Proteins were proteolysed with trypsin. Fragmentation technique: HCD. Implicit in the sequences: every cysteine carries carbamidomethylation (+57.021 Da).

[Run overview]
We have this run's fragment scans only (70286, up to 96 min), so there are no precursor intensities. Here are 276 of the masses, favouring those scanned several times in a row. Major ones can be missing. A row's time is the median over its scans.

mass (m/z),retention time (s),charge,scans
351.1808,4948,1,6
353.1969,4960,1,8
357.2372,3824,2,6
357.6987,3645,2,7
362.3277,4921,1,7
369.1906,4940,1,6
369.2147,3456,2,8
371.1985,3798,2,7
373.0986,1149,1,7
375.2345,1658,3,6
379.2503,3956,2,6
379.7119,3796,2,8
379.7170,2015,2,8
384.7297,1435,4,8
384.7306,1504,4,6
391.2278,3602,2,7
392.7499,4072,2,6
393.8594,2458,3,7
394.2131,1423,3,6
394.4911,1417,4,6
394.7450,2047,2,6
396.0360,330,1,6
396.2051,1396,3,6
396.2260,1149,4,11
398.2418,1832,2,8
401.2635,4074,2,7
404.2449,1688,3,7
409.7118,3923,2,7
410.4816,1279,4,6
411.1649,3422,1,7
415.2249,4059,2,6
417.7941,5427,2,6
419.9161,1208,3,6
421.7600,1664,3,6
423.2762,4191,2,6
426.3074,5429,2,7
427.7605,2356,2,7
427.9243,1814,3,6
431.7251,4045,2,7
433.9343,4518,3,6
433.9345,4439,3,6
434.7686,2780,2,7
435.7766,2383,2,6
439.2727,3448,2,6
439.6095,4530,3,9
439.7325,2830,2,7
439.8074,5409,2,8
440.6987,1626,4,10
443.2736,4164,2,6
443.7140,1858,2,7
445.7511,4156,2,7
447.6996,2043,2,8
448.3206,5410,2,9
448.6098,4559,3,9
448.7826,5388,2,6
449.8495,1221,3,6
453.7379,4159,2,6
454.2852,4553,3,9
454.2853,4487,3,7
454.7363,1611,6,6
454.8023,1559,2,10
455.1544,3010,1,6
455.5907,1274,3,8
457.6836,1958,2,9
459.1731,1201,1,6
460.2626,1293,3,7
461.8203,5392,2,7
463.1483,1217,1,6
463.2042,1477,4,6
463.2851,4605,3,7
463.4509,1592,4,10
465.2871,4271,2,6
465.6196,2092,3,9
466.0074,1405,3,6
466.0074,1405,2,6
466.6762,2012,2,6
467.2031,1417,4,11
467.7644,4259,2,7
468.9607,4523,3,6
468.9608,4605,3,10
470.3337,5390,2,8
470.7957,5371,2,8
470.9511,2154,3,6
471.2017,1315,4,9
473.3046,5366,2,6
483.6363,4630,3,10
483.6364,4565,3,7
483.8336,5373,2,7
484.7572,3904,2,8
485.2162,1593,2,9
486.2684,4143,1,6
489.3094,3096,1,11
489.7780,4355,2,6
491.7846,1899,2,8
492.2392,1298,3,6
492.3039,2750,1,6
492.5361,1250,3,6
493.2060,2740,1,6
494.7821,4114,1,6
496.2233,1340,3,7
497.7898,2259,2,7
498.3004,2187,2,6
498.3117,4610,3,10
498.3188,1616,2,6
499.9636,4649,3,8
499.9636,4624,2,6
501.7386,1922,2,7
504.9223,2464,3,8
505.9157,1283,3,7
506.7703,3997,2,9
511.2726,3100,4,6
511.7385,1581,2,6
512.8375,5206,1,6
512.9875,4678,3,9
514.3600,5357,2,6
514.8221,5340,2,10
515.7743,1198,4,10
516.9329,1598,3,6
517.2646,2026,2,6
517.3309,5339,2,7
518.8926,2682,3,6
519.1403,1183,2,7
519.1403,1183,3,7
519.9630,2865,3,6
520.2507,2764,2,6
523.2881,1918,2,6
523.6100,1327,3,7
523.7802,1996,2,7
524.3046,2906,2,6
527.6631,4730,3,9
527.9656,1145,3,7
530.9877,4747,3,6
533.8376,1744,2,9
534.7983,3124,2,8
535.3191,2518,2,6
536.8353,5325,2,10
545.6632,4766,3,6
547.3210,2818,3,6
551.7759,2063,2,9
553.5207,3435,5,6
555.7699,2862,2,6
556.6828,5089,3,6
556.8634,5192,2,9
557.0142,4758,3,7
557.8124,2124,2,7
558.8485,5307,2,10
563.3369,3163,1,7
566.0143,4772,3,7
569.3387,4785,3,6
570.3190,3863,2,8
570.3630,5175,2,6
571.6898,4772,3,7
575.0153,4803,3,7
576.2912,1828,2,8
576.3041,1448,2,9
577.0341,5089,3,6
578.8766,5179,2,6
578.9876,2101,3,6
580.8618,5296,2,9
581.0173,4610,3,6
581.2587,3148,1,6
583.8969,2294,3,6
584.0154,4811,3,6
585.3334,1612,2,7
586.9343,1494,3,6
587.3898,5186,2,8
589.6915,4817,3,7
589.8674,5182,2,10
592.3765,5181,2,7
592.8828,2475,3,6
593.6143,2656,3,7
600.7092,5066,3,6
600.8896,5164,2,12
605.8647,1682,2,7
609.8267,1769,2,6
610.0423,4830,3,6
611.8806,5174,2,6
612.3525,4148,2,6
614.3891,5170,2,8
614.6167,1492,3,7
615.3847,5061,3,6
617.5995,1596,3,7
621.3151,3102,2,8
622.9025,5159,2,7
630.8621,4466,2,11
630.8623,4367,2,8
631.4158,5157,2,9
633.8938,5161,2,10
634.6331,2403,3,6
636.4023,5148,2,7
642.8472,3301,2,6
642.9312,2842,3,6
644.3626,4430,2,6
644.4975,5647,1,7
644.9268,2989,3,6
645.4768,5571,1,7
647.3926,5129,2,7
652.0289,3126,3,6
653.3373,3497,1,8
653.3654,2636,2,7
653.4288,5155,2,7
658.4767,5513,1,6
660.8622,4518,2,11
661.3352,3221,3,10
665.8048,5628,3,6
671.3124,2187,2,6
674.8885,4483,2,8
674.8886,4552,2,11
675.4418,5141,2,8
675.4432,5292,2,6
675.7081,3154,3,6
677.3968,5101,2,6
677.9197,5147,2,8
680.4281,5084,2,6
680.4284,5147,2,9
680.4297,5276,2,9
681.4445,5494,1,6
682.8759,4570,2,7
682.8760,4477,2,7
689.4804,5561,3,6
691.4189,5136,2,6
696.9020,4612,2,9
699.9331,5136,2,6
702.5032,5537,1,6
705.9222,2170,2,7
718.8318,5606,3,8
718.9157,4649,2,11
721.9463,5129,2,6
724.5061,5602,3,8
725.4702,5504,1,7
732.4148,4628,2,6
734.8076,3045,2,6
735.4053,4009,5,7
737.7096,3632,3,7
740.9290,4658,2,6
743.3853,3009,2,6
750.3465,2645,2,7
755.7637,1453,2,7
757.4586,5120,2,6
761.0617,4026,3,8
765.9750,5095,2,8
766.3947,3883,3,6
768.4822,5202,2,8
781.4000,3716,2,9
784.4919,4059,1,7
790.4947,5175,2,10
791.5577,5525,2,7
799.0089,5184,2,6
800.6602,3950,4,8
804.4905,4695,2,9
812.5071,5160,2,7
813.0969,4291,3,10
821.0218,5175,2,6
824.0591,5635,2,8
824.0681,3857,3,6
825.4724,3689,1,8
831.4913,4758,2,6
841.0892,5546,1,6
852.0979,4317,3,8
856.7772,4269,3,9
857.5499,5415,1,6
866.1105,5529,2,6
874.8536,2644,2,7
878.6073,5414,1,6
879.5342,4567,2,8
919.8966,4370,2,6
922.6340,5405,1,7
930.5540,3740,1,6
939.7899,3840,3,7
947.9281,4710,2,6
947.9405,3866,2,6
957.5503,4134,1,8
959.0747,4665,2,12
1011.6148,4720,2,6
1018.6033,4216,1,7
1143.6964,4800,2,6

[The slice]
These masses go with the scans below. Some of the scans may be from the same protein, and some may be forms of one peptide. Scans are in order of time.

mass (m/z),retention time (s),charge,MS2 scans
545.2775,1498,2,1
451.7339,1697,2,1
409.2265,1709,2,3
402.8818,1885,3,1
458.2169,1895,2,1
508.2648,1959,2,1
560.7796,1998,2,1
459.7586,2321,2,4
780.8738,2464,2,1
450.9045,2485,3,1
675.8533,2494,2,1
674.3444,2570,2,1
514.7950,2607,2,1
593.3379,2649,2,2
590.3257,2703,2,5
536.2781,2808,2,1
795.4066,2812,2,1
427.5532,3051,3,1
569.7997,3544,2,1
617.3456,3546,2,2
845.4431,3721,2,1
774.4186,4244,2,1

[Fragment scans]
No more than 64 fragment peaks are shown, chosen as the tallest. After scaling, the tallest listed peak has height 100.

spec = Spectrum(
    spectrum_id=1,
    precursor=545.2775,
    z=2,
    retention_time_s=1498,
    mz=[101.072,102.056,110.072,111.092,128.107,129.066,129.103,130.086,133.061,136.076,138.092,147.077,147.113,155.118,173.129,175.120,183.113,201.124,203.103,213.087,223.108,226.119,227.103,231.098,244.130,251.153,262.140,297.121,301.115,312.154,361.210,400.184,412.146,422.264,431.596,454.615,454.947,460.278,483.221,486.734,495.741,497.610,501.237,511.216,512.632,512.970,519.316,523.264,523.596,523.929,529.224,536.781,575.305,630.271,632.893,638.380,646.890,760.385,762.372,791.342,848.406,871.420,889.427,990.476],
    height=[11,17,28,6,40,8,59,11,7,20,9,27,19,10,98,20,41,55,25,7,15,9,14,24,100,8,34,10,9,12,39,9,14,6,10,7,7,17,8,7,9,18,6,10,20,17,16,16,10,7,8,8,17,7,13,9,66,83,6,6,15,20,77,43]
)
Peak assignments:
- 147.113: y1
- 262.140: y2
- 361.210: y3
- 460.278: y4
- 575.305: y5
- 760.385: y7
- 889.427: y8
- 990.476: y9
- 495.741: y9^2
- 201.124: b2
- 630.271: b6
- 129.103: y1-18
- 130.086: y1-17
- 244.130: y2-18
- 871.420: y8-18
- 486.734: y9-18^2
- 183.113: b2-18
- 312.154: b3-18
- 173.129: a2
- 203.103: TE-28 internal
- 213.087: TE-18 internal
- 231.098: TE internal
- 301.115: GQD internal
- 400.184: GQDV internal
- 101.072: Imm-Q
- 102.056: Imm-E
First choice: VTEGQDVVDK (prob. 99%)

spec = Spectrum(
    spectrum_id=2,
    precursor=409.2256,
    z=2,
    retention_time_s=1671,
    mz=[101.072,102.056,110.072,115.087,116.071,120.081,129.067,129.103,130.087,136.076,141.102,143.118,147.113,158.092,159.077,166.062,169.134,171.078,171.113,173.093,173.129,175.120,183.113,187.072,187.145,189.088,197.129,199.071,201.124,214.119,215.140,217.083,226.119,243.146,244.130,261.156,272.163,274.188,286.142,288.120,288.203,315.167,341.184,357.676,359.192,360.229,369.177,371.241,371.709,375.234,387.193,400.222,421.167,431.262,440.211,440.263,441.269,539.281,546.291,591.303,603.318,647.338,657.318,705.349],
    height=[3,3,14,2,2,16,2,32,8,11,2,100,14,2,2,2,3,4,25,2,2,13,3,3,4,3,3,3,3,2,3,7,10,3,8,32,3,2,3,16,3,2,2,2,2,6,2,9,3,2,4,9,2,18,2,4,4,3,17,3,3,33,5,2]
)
Peak assignments:
- 147.113: y1
- 261.156: y2
- 360.229: y3
- 431.262: y4
- 546.291: y5
- 647.338: y6
- 171.113: b2
- 272.163: b3
- 387.193: b4
- 129.103: y1-18
- 130.087: y1-17
- 243.146: y2-18
- 244.130: y2-17
- 315.167: y6-18^2
- 371.709: y7-18^2
- 369.177: b4-18
- 440.211: b5-18
- 539.281: b6-18
- 143.118: a2
- 359.192: a4
- 400.222: precursor-18^2
- 159.077: DA-28 internal
- 187.072: DA internal
- 187.145: LT-28 internal
- 189.088: TD-28 internal
- 197.129: LT-18 internal
- 199.071: TD-18 internal
- 214.119: VN internal
- 215.140: LT internal
- 217.083: TD internal
- 286.142: DAV internal
- 288.120: TDA internal
First choice: GLTDAVNK (prob. 99%)

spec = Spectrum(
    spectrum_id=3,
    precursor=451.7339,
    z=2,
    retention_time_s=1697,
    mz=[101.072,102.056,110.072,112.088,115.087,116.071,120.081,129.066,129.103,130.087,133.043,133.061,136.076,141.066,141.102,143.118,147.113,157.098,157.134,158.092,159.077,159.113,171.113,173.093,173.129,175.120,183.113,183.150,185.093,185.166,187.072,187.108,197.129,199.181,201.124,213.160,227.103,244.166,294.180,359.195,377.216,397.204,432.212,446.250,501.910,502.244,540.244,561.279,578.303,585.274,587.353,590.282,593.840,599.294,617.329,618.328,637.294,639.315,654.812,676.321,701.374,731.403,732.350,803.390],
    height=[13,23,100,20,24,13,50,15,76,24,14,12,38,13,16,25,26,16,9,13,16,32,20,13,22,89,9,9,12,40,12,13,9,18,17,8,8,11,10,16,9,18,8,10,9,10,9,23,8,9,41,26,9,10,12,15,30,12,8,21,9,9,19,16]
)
Peak assignments:
- 175.120: y1
- 617.329: y5
- 732.350: y6
- 803.390: y7
- 171.113: b2
- 599.294: b6
- 158.092: y1-17
- 143.118: a2
- 102.056: Imm-E
- 112.088: Imm-R-17
First choice: VADELAER (prob. 80%)

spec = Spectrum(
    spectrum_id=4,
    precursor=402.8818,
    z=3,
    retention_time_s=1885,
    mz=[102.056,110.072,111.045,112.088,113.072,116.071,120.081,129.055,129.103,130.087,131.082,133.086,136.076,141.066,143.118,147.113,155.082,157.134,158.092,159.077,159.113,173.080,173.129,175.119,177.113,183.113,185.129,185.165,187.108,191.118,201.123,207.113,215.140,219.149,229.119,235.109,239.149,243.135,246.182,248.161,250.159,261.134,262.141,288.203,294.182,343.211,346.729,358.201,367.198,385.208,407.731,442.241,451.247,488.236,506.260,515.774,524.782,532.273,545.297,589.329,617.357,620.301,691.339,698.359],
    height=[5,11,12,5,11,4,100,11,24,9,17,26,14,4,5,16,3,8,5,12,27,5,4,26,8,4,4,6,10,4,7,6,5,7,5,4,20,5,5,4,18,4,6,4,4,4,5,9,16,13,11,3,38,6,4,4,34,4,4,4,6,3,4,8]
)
Peak assignments:
- 175.119: y1
- 343.211: y3
- 250.159: y4^2
- 358.201: y6^2
- 407.731: y7^2
- 451.247: y8^2
- 524.782: y9^2
- 159.077: b2
- 158.092: y1-17
- 698.359: y6-17
- 442.241: y8-18^2
- 515.774: y9-18^2
- 141.066: b2-18
- 131.082: a2
- 159.113: SV-28 internal
- 173.129: VT-28 internal
- 183.113: VT-18 internal
- 187.108: SV internal
- 201.123: VT internal
- 207.113: FS-28 internal
- 235.109: FS internal
- 112.088: Imm-R-17
- 120.081: Imm-F
First choice: GTFSVTDRPAR (prob. 99%)

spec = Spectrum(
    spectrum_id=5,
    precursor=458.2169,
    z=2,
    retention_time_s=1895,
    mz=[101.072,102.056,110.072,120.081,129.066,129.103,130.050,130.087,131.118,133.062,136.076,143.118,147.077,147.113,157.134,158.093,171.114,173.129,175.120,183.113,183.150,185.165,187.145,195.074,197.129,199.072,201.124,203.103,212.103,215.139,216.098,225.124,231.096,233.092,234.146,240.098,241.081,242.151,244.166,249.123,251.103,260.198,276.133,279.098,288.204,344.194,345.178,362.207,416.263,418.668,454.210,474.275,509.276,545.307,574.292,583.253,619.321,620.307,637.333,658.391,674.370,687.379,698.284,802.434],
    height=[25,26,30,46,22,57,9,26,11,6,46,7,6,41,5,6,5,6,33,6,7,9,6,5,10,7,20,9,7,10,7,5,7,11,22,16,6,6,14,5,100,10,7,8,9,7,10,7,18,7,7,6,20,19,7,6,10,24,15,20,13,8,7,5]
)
Peak assignments:
- 147.113: y1
- 234.146: y2
- 362.207: y3
- 509.276: y4
- 637.333: y5
- 279.098: b2
- 129.103: y1-18
- 130.087: y1-17
- 344.194: y3-18
- 345.178: y3-17
- 619.321: y5-18
- 620.307: y5-17
- 251.103: a2
- 101.072: Imm-Q
- 120.081: Imm-F
- 136.076: Imm-Y
First choice: DYQFQSK (prob. 98%)

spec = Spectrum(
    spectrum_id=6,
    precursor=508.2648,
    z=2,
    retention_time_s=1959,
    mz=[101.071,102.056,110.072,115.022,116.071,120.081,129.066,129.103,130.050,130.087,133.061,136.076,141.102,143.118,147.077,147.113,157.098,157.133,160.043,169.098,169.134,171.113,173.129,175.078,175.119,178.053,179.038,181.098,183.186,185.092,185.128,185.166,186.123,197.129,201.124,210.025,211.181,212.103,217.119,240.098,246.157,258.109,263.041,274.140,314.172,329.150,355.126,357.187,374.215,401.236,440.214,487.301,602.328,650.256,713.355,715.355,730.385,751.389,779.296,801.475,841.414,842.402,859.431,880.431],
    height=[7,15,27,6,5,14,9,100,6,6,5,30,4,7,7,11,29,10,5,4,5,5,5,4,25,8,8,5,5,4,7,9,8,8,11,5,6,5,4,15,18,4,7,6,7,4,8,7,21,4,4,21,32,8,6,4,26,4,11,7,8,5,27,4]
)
Peak assignments:
- 175.119: y1
- 246.157: y2
- 374.215: y3
- 487.301: y4
- 602.328: y5
- 730.385: y6
- 859.431: y7
- 157.098: b2
- 841.414: b8
- 357.187: y3-17
- 713.355: y6-17
- 842.402: y7-17
- 129.103: a2
- 240.098: EQ-18 internal
- 258.109: EQ internal
- 101.071: Imm-Q
- 102.056: Imm-E
First choice: GVEQDIQAR (prob. 99%)

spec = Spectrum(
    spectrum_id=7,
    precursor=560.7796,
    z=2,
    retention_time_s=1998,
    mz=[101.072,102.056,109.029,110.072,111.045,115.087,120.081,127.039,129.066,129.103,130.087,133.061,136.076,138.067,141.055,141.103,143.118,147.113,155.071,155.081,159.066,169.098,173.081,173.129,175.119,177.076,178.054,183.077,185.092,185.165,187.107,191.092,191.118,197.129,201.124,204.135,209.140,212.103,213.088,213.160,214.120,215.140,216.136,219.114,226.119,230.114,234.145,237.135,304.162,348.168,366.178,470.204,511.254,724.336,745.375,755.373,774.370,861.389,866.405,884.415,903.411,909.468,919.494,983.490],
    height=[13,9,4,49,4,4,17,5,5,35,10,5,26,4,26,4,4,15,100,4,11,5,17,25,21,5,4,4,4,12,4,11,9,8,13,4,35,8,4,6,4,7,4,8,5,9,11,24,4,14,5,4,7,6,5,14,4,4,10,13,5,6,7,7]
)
Peak assignments:
- 147.113: y1
- 234.145: y2
- 511.254: y5
- 755.373: y7
- 884.415: y8
- 983.490: y9
- 237.135: b2
- 366.178: b3
- 724.336: b7
- 129.103: y1-18
- 130.087: y1-17
- 216.136: y2-18
- 866.405: y8-18
- 348.168: b3-18
- 209.140: a2
- 102.056: Imm-E
- 110.072: Imm-H
- 120.081: Imm-F
- 136.076: Imm-Y
First choice: HVEPFGGYSK (prob. 99%)

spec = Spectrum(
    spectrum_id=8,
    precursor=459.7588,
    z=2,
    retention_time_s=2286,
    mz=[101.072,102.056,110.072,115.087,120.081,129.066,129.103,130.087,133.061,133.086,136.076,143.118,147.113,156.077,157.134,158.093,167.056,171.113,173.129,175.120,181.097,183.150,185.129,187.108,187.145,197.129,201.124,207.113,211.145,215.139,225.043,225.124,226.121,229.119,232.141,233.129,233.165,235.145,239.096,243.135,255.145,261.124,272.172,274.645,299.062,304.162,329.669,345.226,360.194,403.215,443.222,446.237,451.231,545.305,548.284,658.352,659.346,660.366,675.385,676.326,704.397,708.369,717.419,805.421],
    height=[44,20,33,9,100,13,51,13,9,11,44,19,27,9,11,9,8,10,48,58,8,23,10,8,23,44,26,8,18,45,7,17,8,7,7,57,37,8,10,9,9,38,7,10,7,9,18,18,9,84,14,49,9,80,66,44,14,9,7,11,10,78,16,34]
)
Peak assignments:
- 175.120: y1
- 272.172: y2
- 446.237: y4
- 545.305: y5
- 708.369: y6
- 805.421: y7
- 403.215: y7^2
- 211.145: b2
- 158.093: y1-17
- 255.145: y2-17
- 183.150: a2
- 360.194: PYV internal
- 136.076: Imm-Y
First choice: IPYVSSPR (prob. 99%)

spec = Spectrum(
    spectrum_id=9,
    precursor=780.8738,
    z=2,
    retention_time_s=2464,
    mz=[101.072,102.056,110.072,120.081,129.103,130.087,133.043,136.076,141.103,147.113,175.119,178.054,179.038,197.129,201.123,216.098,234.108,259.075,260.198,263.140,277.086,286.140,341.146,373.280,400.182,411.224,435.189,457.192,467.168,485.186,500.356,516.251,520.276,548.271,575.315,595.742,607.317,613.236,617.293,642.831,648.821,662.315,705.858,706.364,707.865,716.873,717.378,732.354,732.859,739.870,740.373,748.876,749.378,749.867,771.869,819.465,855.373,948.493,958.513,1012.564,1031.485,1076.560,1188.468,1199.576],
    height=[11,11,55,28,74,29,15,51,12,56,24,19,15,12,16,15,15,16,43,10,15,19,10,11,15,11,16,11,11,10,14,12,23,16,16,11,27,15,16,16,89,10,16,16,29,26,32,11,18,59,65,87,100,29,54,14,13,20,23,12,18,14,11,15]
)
Peak assignments:
- 147.113: y1
- 260.198: y2
- 373.280: y3
- 819.465: y7
- 948.493: y8
- 1076.560: y9
- 607.317: y10^2
- 642.831: y11^2
- 277.086: b2
- 485.186: b4
- 613.236: b5
- 855.373: b7
- 1188.468: b10
- 129.103: y1-18
- 130.087: y1-17
- 1012.564: y9-64
- 575.315: y10-64^2
- 259.075: b2-18
- 467.168: b4-18
- 102.056: a1
- 748.876: precursor-64^2
- 771.869: precursor-18^2
- 101.072: Imm-Q
- 110.072: Imm-H
- 749.378: precursor-64^2 iso1
First choice: EM[Oxidation]AHQELGM[Oxidation]ELLK (prob. 99%)

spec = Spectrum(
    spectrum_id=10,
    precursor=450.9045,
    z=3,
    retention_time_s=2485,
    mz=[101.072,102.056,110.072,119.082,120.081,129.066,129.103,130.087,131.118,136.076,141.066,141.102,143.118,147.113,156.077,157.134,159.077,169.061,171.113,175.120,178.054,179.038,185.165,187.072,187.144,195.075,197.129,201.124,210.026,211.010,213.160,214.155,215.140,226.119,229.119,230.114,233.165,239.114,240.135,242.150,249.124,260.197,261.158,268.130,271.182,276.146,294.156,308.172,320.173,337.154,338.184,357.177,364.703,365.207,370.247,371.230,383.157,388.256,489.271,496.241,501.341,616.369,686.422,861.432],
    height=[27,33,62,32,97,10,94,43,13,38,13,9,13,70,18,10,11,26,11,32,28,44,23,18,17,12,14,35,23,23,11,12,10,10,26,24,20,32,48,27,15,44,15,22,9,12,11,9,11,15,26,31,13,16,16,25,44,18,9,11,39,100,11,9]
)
Peak assignments:
- 147.113: y1
- 261.158: y2
- 489.271: y4
- 861.432: y7
- 230.114: b2
- 129.103: y1-18
- 130.087: y1-17
- 364.703: y6-18^2
- 496.241: y8-17^2
- 101.072: Imm-Q
- 102.056: Imm-E
- 120.081: Imm-F
First choice: TQLFDEKDLNK (prob. 85%); NKDTVFEEQIK (prob. 5%)
Another sequence also explains some of the peaks.

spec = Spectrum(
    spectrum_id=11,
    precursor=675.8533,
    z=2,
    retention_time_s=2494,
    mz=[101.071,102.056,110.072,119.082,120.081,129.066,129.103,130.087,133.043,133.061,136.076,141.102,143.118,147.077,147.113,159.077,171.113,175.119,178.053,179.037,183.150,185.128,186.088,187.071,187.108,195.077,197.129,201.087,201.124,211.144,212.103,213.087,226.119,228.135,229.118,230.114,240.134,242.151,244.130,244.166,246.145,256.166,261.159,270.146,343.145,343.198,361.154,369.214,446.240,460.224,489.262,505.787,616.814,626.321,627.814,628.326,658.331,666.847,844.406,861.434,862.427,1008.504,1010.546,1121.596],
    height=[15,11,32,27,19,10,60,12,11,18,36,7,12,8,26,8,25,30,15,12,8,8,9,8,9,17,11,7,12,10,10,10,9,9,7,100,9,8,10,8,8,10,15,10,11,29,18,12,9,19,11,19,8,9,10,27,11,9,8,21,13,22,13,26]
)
The same neutral mass as scan 10, at another charge and at about the same time. The peaks in common include scan 10's b2, y1, y2, y4 and y7.
Peak assignments:
- 147.113: y1
- 261.159: y2
- 489.262: y4
- 861.434: y7
- 1008.504: y8
- 1121.596: y9
- 230.114: b2
- 343.198: b3
- 862.427: b7
- 129.103: y1-18
- 130.087: y1-17
- 244.130: y2-17
- 616.814: y10-17^2
- 212.103: b2-18
- 213.087: b2-17
- 666.847: precursor-18^2
- 101.071: Imm-Q
- 102.056: Imm-E
- 120.081: Imm-F
First choice: TQLFDEKDLNK (prob. 99%)

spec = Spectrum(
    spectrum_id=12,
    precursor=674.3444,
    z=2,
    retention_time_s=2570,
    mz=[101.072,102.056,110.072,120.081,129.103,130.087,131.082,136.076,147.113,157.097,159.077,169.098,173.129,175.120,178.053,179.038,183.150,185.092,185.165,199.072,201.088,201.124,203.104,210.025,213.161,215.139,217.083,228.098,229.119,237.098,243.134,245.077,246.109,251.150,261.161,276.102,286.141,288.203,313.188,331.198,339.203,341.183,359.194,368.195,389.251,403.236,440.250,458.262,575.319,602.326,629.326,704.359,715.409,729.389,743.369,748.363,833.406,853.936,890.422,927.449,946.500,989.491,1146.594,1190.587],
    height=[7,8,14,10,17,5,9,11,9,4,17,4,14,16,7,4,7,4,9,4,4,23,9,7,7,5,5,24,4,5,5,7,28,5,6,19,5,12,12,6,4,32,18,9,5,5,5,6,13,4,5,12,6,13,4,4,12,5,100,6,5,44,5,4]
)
Peak assignments:
- 175.120: y1
- 288.203: y2
- 389.251: y3
- 575.319: y5
- 704.359: y6
- 833.406: y7
- 890.422: y8
- 989.491: y9
- 159.077: b2
- 246.109: b3
- 359.194: b4
- 458.262: b5
- 228.098: b3-18
- 341.183: b4-18
- 440.250: b5-18
- 131.082: a2
- 331.198: a4
- 129.103: VG-28 internal
- 157.097: VG internal
- 173.129: SL-28 internal
- 185.165: LV-28 internal
- 201.124: SL internal
- 213.161: LV internal
- 215.139: TL internal
- 286.141: VGE internal
- 102.056: Imm-E
First choice: SASLVGEEGETLR (prob. 99%)

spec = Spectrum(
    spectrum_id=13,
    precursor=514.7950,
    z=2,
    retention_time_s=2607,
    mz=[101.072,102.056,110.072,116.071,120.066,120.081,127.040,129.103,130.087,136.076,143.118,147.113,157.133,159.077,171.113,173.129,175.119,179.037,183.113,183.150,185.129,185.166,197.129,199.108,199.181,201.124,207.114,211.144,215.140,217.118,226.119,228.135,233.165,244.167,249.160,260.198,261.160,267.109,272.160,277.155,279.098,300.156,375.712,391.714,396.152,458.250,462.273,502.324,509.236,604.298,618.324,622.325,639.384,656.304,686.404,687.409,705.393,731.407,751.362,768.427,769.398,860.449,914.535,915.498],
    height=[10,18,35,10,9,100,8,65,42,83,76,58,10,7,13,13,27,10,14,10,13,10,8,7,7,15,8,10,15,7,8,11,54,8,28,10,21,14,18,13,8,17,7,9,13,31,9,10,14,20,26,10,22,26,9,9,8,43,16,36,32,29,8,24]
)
Peak assignments:
- 147.113: y1
- 260.198: y2
- 502.324: y4
- 639.384: y5
- 768.427: y6
- 915.498: y7
- 458.250: y7^2
- 261.160: b2
- 656.304: b5
- 129.103: y1-18
- 130.087: y1-17
- 375.712: y6-18^2
- 233.165: a2
- 396.152: EHE internal
- 509.236: EHEL internal
- 102.056: Imm-E
- 110.072: Imm-H
- 120.081: Imm-F
First choice: LFEHELIK (prob. 99%)

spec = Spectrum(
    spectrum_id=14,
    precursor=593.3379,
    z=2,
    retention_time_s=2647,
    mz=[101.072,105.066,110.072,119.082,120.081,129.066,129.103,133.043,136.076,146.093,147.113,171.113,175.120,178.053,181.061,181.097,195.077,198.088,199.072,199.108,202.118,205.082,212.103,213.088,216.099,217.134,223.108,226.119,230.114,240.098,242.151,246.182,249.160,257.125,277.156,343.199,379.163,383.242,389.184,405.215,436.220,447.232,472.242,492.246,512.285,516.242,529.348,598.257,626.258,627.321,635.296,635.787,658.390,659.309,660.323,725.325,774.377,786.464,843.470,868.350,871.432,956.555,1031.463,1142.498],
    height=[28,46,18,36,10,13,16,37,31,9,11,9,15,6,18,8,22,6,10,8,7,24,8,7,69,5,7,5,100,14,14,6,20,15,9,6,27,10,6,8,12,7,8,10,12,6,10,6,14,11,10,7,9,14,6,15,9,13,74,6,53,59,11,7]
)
Peak assignments:
- 175.120: y1
- 529.348: y5
- 658.390: y6
- 843.470: y9
- 956.555: y10
- 230.114: b2
- 343.199: b3
- 212.103: b2-18
- 213.088: b2-17
- 202.118: a2
- 101.072: Imm-Q
First choice: TQIGGAEALVAR (prob. 80%)

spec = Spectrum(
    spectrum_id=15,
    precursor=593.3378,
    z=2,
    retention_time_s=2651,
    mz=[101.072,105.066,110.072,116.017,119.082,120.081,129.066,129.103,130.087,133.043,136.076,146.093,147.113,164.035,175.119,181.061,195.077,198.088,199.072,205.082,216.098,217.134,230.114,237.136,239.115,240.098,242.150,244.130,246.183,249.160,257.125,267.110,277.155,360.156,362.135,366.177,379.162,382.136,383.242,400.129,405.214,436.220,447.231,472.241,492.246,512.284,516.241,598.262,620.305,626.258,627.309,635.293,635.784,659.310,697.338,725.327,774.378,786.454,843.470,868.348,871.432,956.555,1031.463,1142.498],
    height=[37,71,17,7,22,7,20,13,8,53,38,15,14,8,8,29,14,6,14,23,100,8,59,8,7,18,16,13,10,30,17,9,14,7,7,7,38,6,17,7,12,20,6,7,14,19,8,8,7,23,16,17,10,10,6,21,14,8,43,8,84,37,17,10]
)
Peak assignments:
- 175.119: y1
- 786.454: y8
- 843.470: y9
- 956.555: y10
- 230.114: b2
- 101.072: Imm-Q
First choice: TQIGGAEALVAR (prob. 65%)

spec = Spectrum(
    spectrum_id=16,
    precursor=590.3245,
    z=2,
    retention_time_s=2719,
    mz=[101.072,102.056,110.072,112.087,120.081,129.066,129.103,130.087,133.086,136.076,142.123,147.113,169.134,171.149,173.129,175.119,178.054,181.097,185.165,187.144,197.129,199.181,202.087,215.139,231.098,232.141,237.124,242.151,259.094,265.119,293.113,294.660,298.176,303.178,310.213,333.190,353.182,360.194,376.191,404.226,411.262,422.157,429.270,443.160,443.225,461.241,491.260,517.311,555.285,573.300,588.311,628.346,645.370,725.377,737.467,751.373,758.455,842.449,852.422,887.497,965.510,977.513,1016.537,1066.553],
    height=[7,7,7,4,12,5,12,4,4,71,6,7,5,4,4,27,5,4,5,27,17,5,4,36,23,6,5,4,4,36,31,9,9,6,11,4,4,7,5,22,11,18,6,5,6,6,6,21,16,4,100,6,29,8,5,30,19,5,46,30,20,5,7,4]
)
Peak assignments:
- 175.119: y1
- 232.141: y2
- 333.190: y3
- 491.260: y5
- 588.311: y6
- 294.660: y6^2
- 751.373: y7
- 376.191: y7^2
- 852.422: y8
- 965.510: y9
- 1066.553: y10
- 215.139: b2
- 429.270: b4
- 237.124: y5-18^2
- 197.129: b2-18
- 310.213: b3-18
- 411.262: b4-18
- 187.144: a2
- 265.119: TY internal
- 112.087: Imm-R-17
- 136.076: Imm-Y
First choice: LTITYPASTGR (prob. 99%)
Further peaks fit a co-eluting peptide: YEELQITAGR, charge 2, m/z 590.31; its peaks: b2 293.113, y3 303.178, y4 404.226, b3 422.157, y5 517.311, y6 645.370, y7 758.455, y8 887.497, y9 1016.537

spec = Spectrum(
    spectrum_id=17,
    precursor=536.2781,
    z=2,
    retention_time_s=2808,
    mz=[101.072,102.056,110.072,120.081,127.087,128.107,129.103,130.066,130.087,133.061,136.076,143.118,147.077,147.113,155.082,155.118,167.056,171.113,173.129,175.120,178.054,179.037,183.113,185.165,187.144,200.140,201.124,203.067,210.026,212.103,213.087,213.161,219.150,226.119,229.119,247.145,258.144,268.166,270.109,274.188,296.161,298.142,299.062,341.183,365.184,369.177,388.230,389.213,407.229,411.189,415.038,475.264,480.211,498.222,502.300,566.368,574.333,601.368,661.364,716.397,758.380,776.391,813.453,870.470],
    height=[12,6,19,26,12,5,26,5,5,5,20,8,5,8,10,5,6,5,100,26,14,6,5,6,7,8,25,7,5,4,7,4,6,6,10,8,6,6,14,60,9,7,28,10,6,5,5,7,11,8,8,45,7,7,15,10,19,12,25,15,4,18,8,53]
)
Peak assignments:
- 175.120: y1
- 274.188: y2
- 388.230: y3
- 475.264: y4
- 574.333: y5
- 661.364: y6
- 776.391: y7
- 296.161: b3
- 411.189: b4
- 498.222: b5
- 758.380: y7-18
- 480.211: b5-18
- 155.082: a2
- 268.166: a3
- 101.072: Imm-Q
First choice: [Gln->pyro-Glu]-QALDSVSNVR (prob. 99%)

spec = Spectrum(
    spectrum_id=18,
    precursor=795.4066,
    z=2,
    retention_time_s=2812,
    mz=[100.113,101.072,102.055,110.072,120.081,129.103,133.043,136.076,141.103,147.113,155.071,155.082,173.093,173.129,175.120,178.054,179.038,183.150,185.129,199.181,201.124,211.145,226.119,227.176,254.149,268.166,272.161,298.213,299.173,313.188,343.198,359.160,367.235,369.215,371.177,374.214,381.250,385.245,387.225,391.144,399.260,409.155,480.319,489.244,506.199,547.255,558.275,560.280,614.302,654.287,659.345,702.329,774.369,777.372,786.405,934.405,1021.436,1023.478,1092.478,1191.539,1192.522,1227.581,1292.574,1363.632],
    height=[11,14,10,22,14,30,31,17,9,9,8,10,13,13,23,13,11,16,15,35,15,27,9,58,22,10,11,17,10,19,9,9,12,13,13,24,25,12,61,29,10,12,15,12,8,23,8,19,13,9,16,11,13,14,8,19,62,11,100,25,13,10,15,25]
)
Peak assignments:
- 175.120: y1
- 374.214: y3
- 489.244: y4
- 659.345: y6
- 774.369: y7
- 934.405: y8
- 1021.436: y9
- 1092.478: y10
- 1191.539: y11
- 1292.574: y12
- 1363.632: y13
- 227.176: b2
- 298.213: b3
- 399.260: b4
- 381.250: b4-18
- 480.319: b5-18
- 199.181: a2
- 786.405: precursor-18^2
- 155.082: AT-18 internal
- 173.093: AT internal
- 173.129: TV-28 internal
- 185.129: LA internal
- 201.124: TV internal
- 254.149: ATV-18 internal
- 272.161: ATV internal
- 343.198: ATVA internal
- 385.245: LATV internal
- 101.072: Imm-Q
- 133.043: Imm-C(cam)
First choice: LLATVASCDAVDAQR (prob. 99%)

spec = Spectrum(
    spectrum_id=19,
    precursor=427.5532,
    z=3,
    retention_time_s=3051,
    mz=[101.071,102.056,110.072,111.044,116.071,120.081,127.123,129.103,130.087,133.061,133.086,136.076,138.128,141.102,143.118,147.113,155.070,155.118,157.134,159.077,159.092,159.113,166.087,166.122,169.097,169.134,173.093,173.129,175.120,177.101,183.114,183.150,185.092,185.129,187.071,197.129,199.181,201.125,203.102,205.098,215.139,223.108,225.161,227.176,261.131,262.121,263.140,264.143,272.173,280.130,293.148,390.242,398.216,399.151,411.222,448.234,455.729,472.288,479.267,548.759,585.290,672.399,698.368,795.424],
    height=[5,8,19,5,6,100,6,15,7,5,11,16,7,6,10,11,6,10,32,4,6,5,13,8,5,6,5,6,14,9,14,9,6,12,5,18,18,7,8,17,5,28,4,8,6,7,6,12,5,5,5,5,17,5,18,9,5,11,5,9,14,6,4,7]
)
Peak assignments:
- 175.120: y1
- 448.234: y3
- 585.290: y4
- 293.148: y4^2
- 698.368: y5
- 795.424: y6
- 398.216: y6^2
- 455.729: y7^2
- 548.759: y9^2
- 185.129: b2
- 157.134: a2
- 399.151: ADDP internal
- 110.072: Imm-H
- 159.092: Imm-W
First choice: ALADDPLHSWR (prob. 99%)

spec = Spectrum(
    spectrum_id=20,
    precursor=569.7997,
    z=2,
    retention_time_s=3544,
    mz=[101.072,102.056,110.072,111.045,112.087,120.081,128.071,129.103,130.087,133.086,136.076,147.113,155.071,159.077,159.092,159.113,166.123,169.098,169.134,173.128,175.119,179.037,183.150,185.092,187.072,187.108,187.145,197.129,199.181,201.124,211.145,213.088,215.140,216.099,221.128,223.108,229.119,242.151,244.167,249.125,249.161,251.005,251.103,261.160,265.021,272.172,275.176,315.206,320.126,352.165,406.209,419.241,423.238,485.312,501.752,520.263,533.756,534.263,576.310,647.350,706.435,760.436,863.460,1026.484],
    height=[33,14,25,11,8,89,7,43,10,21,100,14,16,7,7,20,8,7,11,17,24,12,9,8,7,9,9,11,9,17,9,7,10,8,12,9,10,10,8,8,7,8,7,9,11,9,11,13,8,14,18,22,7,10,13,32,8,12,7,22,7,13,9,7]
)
Peak assignments:
- 175.119: y1
- 272.172: y2
- 419.241: y3
- 534.263: y4
- 647.350: y5
- 760.436: y6
- 251.103: b2
- 223.108: a2
- 101.072: Imm-Q
- 112.087: Imm-R-17
- 120.081: Imm-F
- 136.076: Imm-Y
First choice: YSQILDFPR (prob. 98%)

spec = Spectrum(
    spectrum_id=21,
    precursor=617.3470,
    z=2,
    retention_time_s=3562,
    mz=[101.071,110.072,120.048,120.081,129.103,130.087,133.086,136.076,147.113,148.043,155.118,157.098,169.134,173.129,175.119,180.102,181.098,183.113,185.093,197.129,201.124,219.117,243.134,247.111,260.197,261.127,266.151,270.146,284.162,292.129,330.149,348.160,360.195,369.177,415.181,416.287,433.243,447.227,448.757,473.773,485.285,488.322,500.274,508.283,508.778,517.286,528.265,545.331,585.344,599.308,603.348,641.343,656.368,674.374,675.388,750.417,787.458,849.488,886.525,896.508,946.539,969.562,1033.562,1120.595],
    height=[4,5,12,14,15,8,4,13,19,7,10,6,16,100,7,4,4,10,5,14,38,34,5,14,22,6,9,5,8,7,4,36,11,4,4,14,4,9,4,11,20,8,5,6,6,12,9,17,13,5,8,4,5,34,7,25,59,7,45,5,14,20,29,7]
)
Peak assignments:
- 147.113: y1
- 260.197: y2
- 416.287: y4
- 545.331: y5
- 674.374: y6
- 787.458: y7
- 886.525: y8
- 1033.562: y9
- 517.286: y9^2
- 201.124: b2
- 348.160: b3
- 447.227: b4
- 129.103: y1-18
- 130.087: y1-17
- 656.368: y6-18
- 969.562: y9-64
- 485.285: y9-64^2
- 508.283: y9-18^2
- 183.113: b2-18
- 284.162: b3-64
- 330.149: b3-18
- 173.129: a2
- 585.344: precursor-64^2
- 157.098: GV internal
- 219.117: M[Oxidation]V-28 internal
- 243.134: LE internal
- 247.111: M[Oxidation]V internal
- 261.127: LM[Oxidation] internal
- 360.195: LM[Oxidation]V internal
- 415.181: EEGV internal
First choice: SLM[Oxidation]VLEEGVLK (prob. 99%)

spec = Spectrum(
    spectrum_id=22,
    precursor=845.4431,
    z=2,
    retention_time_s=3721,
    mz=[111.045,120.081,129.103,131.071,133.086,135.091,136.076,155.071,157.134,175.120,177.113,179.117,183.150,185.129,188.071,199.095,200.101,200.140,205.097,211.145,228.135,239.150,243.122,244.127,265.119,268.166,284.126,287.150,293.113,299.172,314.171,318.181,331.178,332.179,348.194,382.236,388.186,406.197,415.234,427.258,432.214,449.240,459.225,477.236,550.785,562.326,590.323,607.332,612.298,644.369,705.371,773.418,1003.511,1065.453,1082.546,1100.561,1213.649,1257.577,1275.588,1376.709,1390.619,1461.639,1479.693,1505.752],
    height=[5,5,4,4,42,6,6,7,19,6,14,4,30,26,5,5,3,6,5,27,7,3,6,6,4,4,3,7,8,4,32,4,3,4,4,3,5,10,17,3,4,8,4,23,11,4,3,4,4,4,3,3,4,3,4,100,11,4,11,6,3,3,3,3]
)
Peak assignments:
- 175.120: y1
- 644.369: y5
- 773.418: y6
- 1003.511: y8
- 1100.561: y9
- 550.785: y9^2
- 1213.649: y10
- 607.332: y10^2
- 1376.709: y11
- 1505.752: y12
- 185.129: b2
- 314.171: b3
- 477.236: b4
- 590.323: b5
- 1082.546: y9-18
- 459.225: b4-18
- 157.134: a2
- 449.240: a4
- 562.326: a5
- 183.150: LP-28 internal
- 211.145: LP internal
- 265.119: EY-28 internal
- 293.113: EY internal
- 388.186: IEY-18 internal
- 406.197: IEY internal
- 136.076: Imm-Y
First choice: AIEYLPTEEQLVER (prob. 99%)

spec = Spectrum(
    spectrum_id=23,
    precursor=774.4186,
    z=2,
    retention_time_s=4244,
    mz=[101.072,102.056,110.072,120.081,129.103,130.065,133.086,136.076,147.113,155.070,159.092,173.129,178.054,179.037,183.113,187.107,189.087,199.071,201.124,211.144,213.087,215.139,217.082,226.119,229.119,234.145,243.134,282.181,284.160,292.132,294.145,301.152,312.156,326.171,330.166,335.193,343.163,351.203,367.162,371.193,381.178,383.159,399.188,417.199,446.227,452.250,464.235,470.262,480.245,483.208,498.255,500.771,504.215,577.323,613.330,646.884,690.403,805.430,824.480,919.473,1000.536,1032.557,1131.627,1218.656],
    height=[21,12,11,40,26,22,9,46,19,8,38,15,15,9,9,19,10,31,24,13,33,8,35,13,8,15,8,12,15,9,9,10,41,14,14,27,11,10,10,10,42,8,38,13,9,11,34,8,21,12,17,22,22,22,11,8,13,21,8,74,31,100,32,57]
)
Peak assignments:
- 147.113: y1
- 234.145: y2
- 335.193: y3
- 464.235: y4
- 577.323: y5
- 690.403: y6
- 805.430: y7
- 919.473: y8
- 1032.557: y9
- 1131.627: y10
- 1218.656: y11
- 217.082: b2
- 330.166: b3
- 417.199: b4
- 129.103: y1-18
- 446.227: y4-18
- 199.071: b2-18
- 312.156: b3-18
- 399.188: b4-18
- 498.255: b5-18
- 102.056: a1
- 189.087: a2
- 173.129: SI-28 internal
- 183.113: SI-18 internal
- 187.107: SV internal
- 201.124: SI internal
- 215.139: IE-28 internal
- 229.119: DL internal
- 243.134: IE internal
- 343.163: LND internal
First choice: ESISVLNDLIETSK (prob. 99%)

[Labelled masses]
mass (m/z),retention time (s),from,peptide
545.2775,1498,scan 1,VTEGQDVVDK
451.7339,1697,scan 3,VADELAER (uncertain)
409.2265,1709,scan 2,GLTDAVNK
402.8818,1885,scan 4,GTFSVTDRPAR
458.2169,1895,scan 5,DYQFQSK
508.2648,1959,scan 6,GVEQDIQAR
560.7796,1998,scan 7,HVEPFGGYSK
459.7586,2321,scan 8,IPYVSSPR
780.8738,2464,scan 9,EM[Oxidation]AHQELGM[Oxidation]ELLK
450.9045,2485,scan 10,TQLFDEKDLNK
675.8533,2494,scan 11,TQLFDEKDLNK
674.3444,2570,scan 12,SASLVGEEGETLR
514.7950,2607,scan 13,LFEHELIK
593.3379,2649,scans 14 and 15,TQIGGAEALVAR (uncertain)
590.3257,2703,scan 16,LTITYPASTGR
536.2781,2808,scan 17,[Gln->pyro-Glu]-QALDSVSNVR
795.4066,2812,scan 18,LLATVASCDAVDAQR
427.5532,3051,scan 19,ALADDPLHSWR
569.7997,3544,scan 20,YSQILDFPR
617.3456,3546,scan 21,SLM[Oxidation]VLEEGVLK
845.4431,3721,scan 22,AIEYLPTEEQLVER
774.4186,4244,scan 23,ESISVLNDLIETSK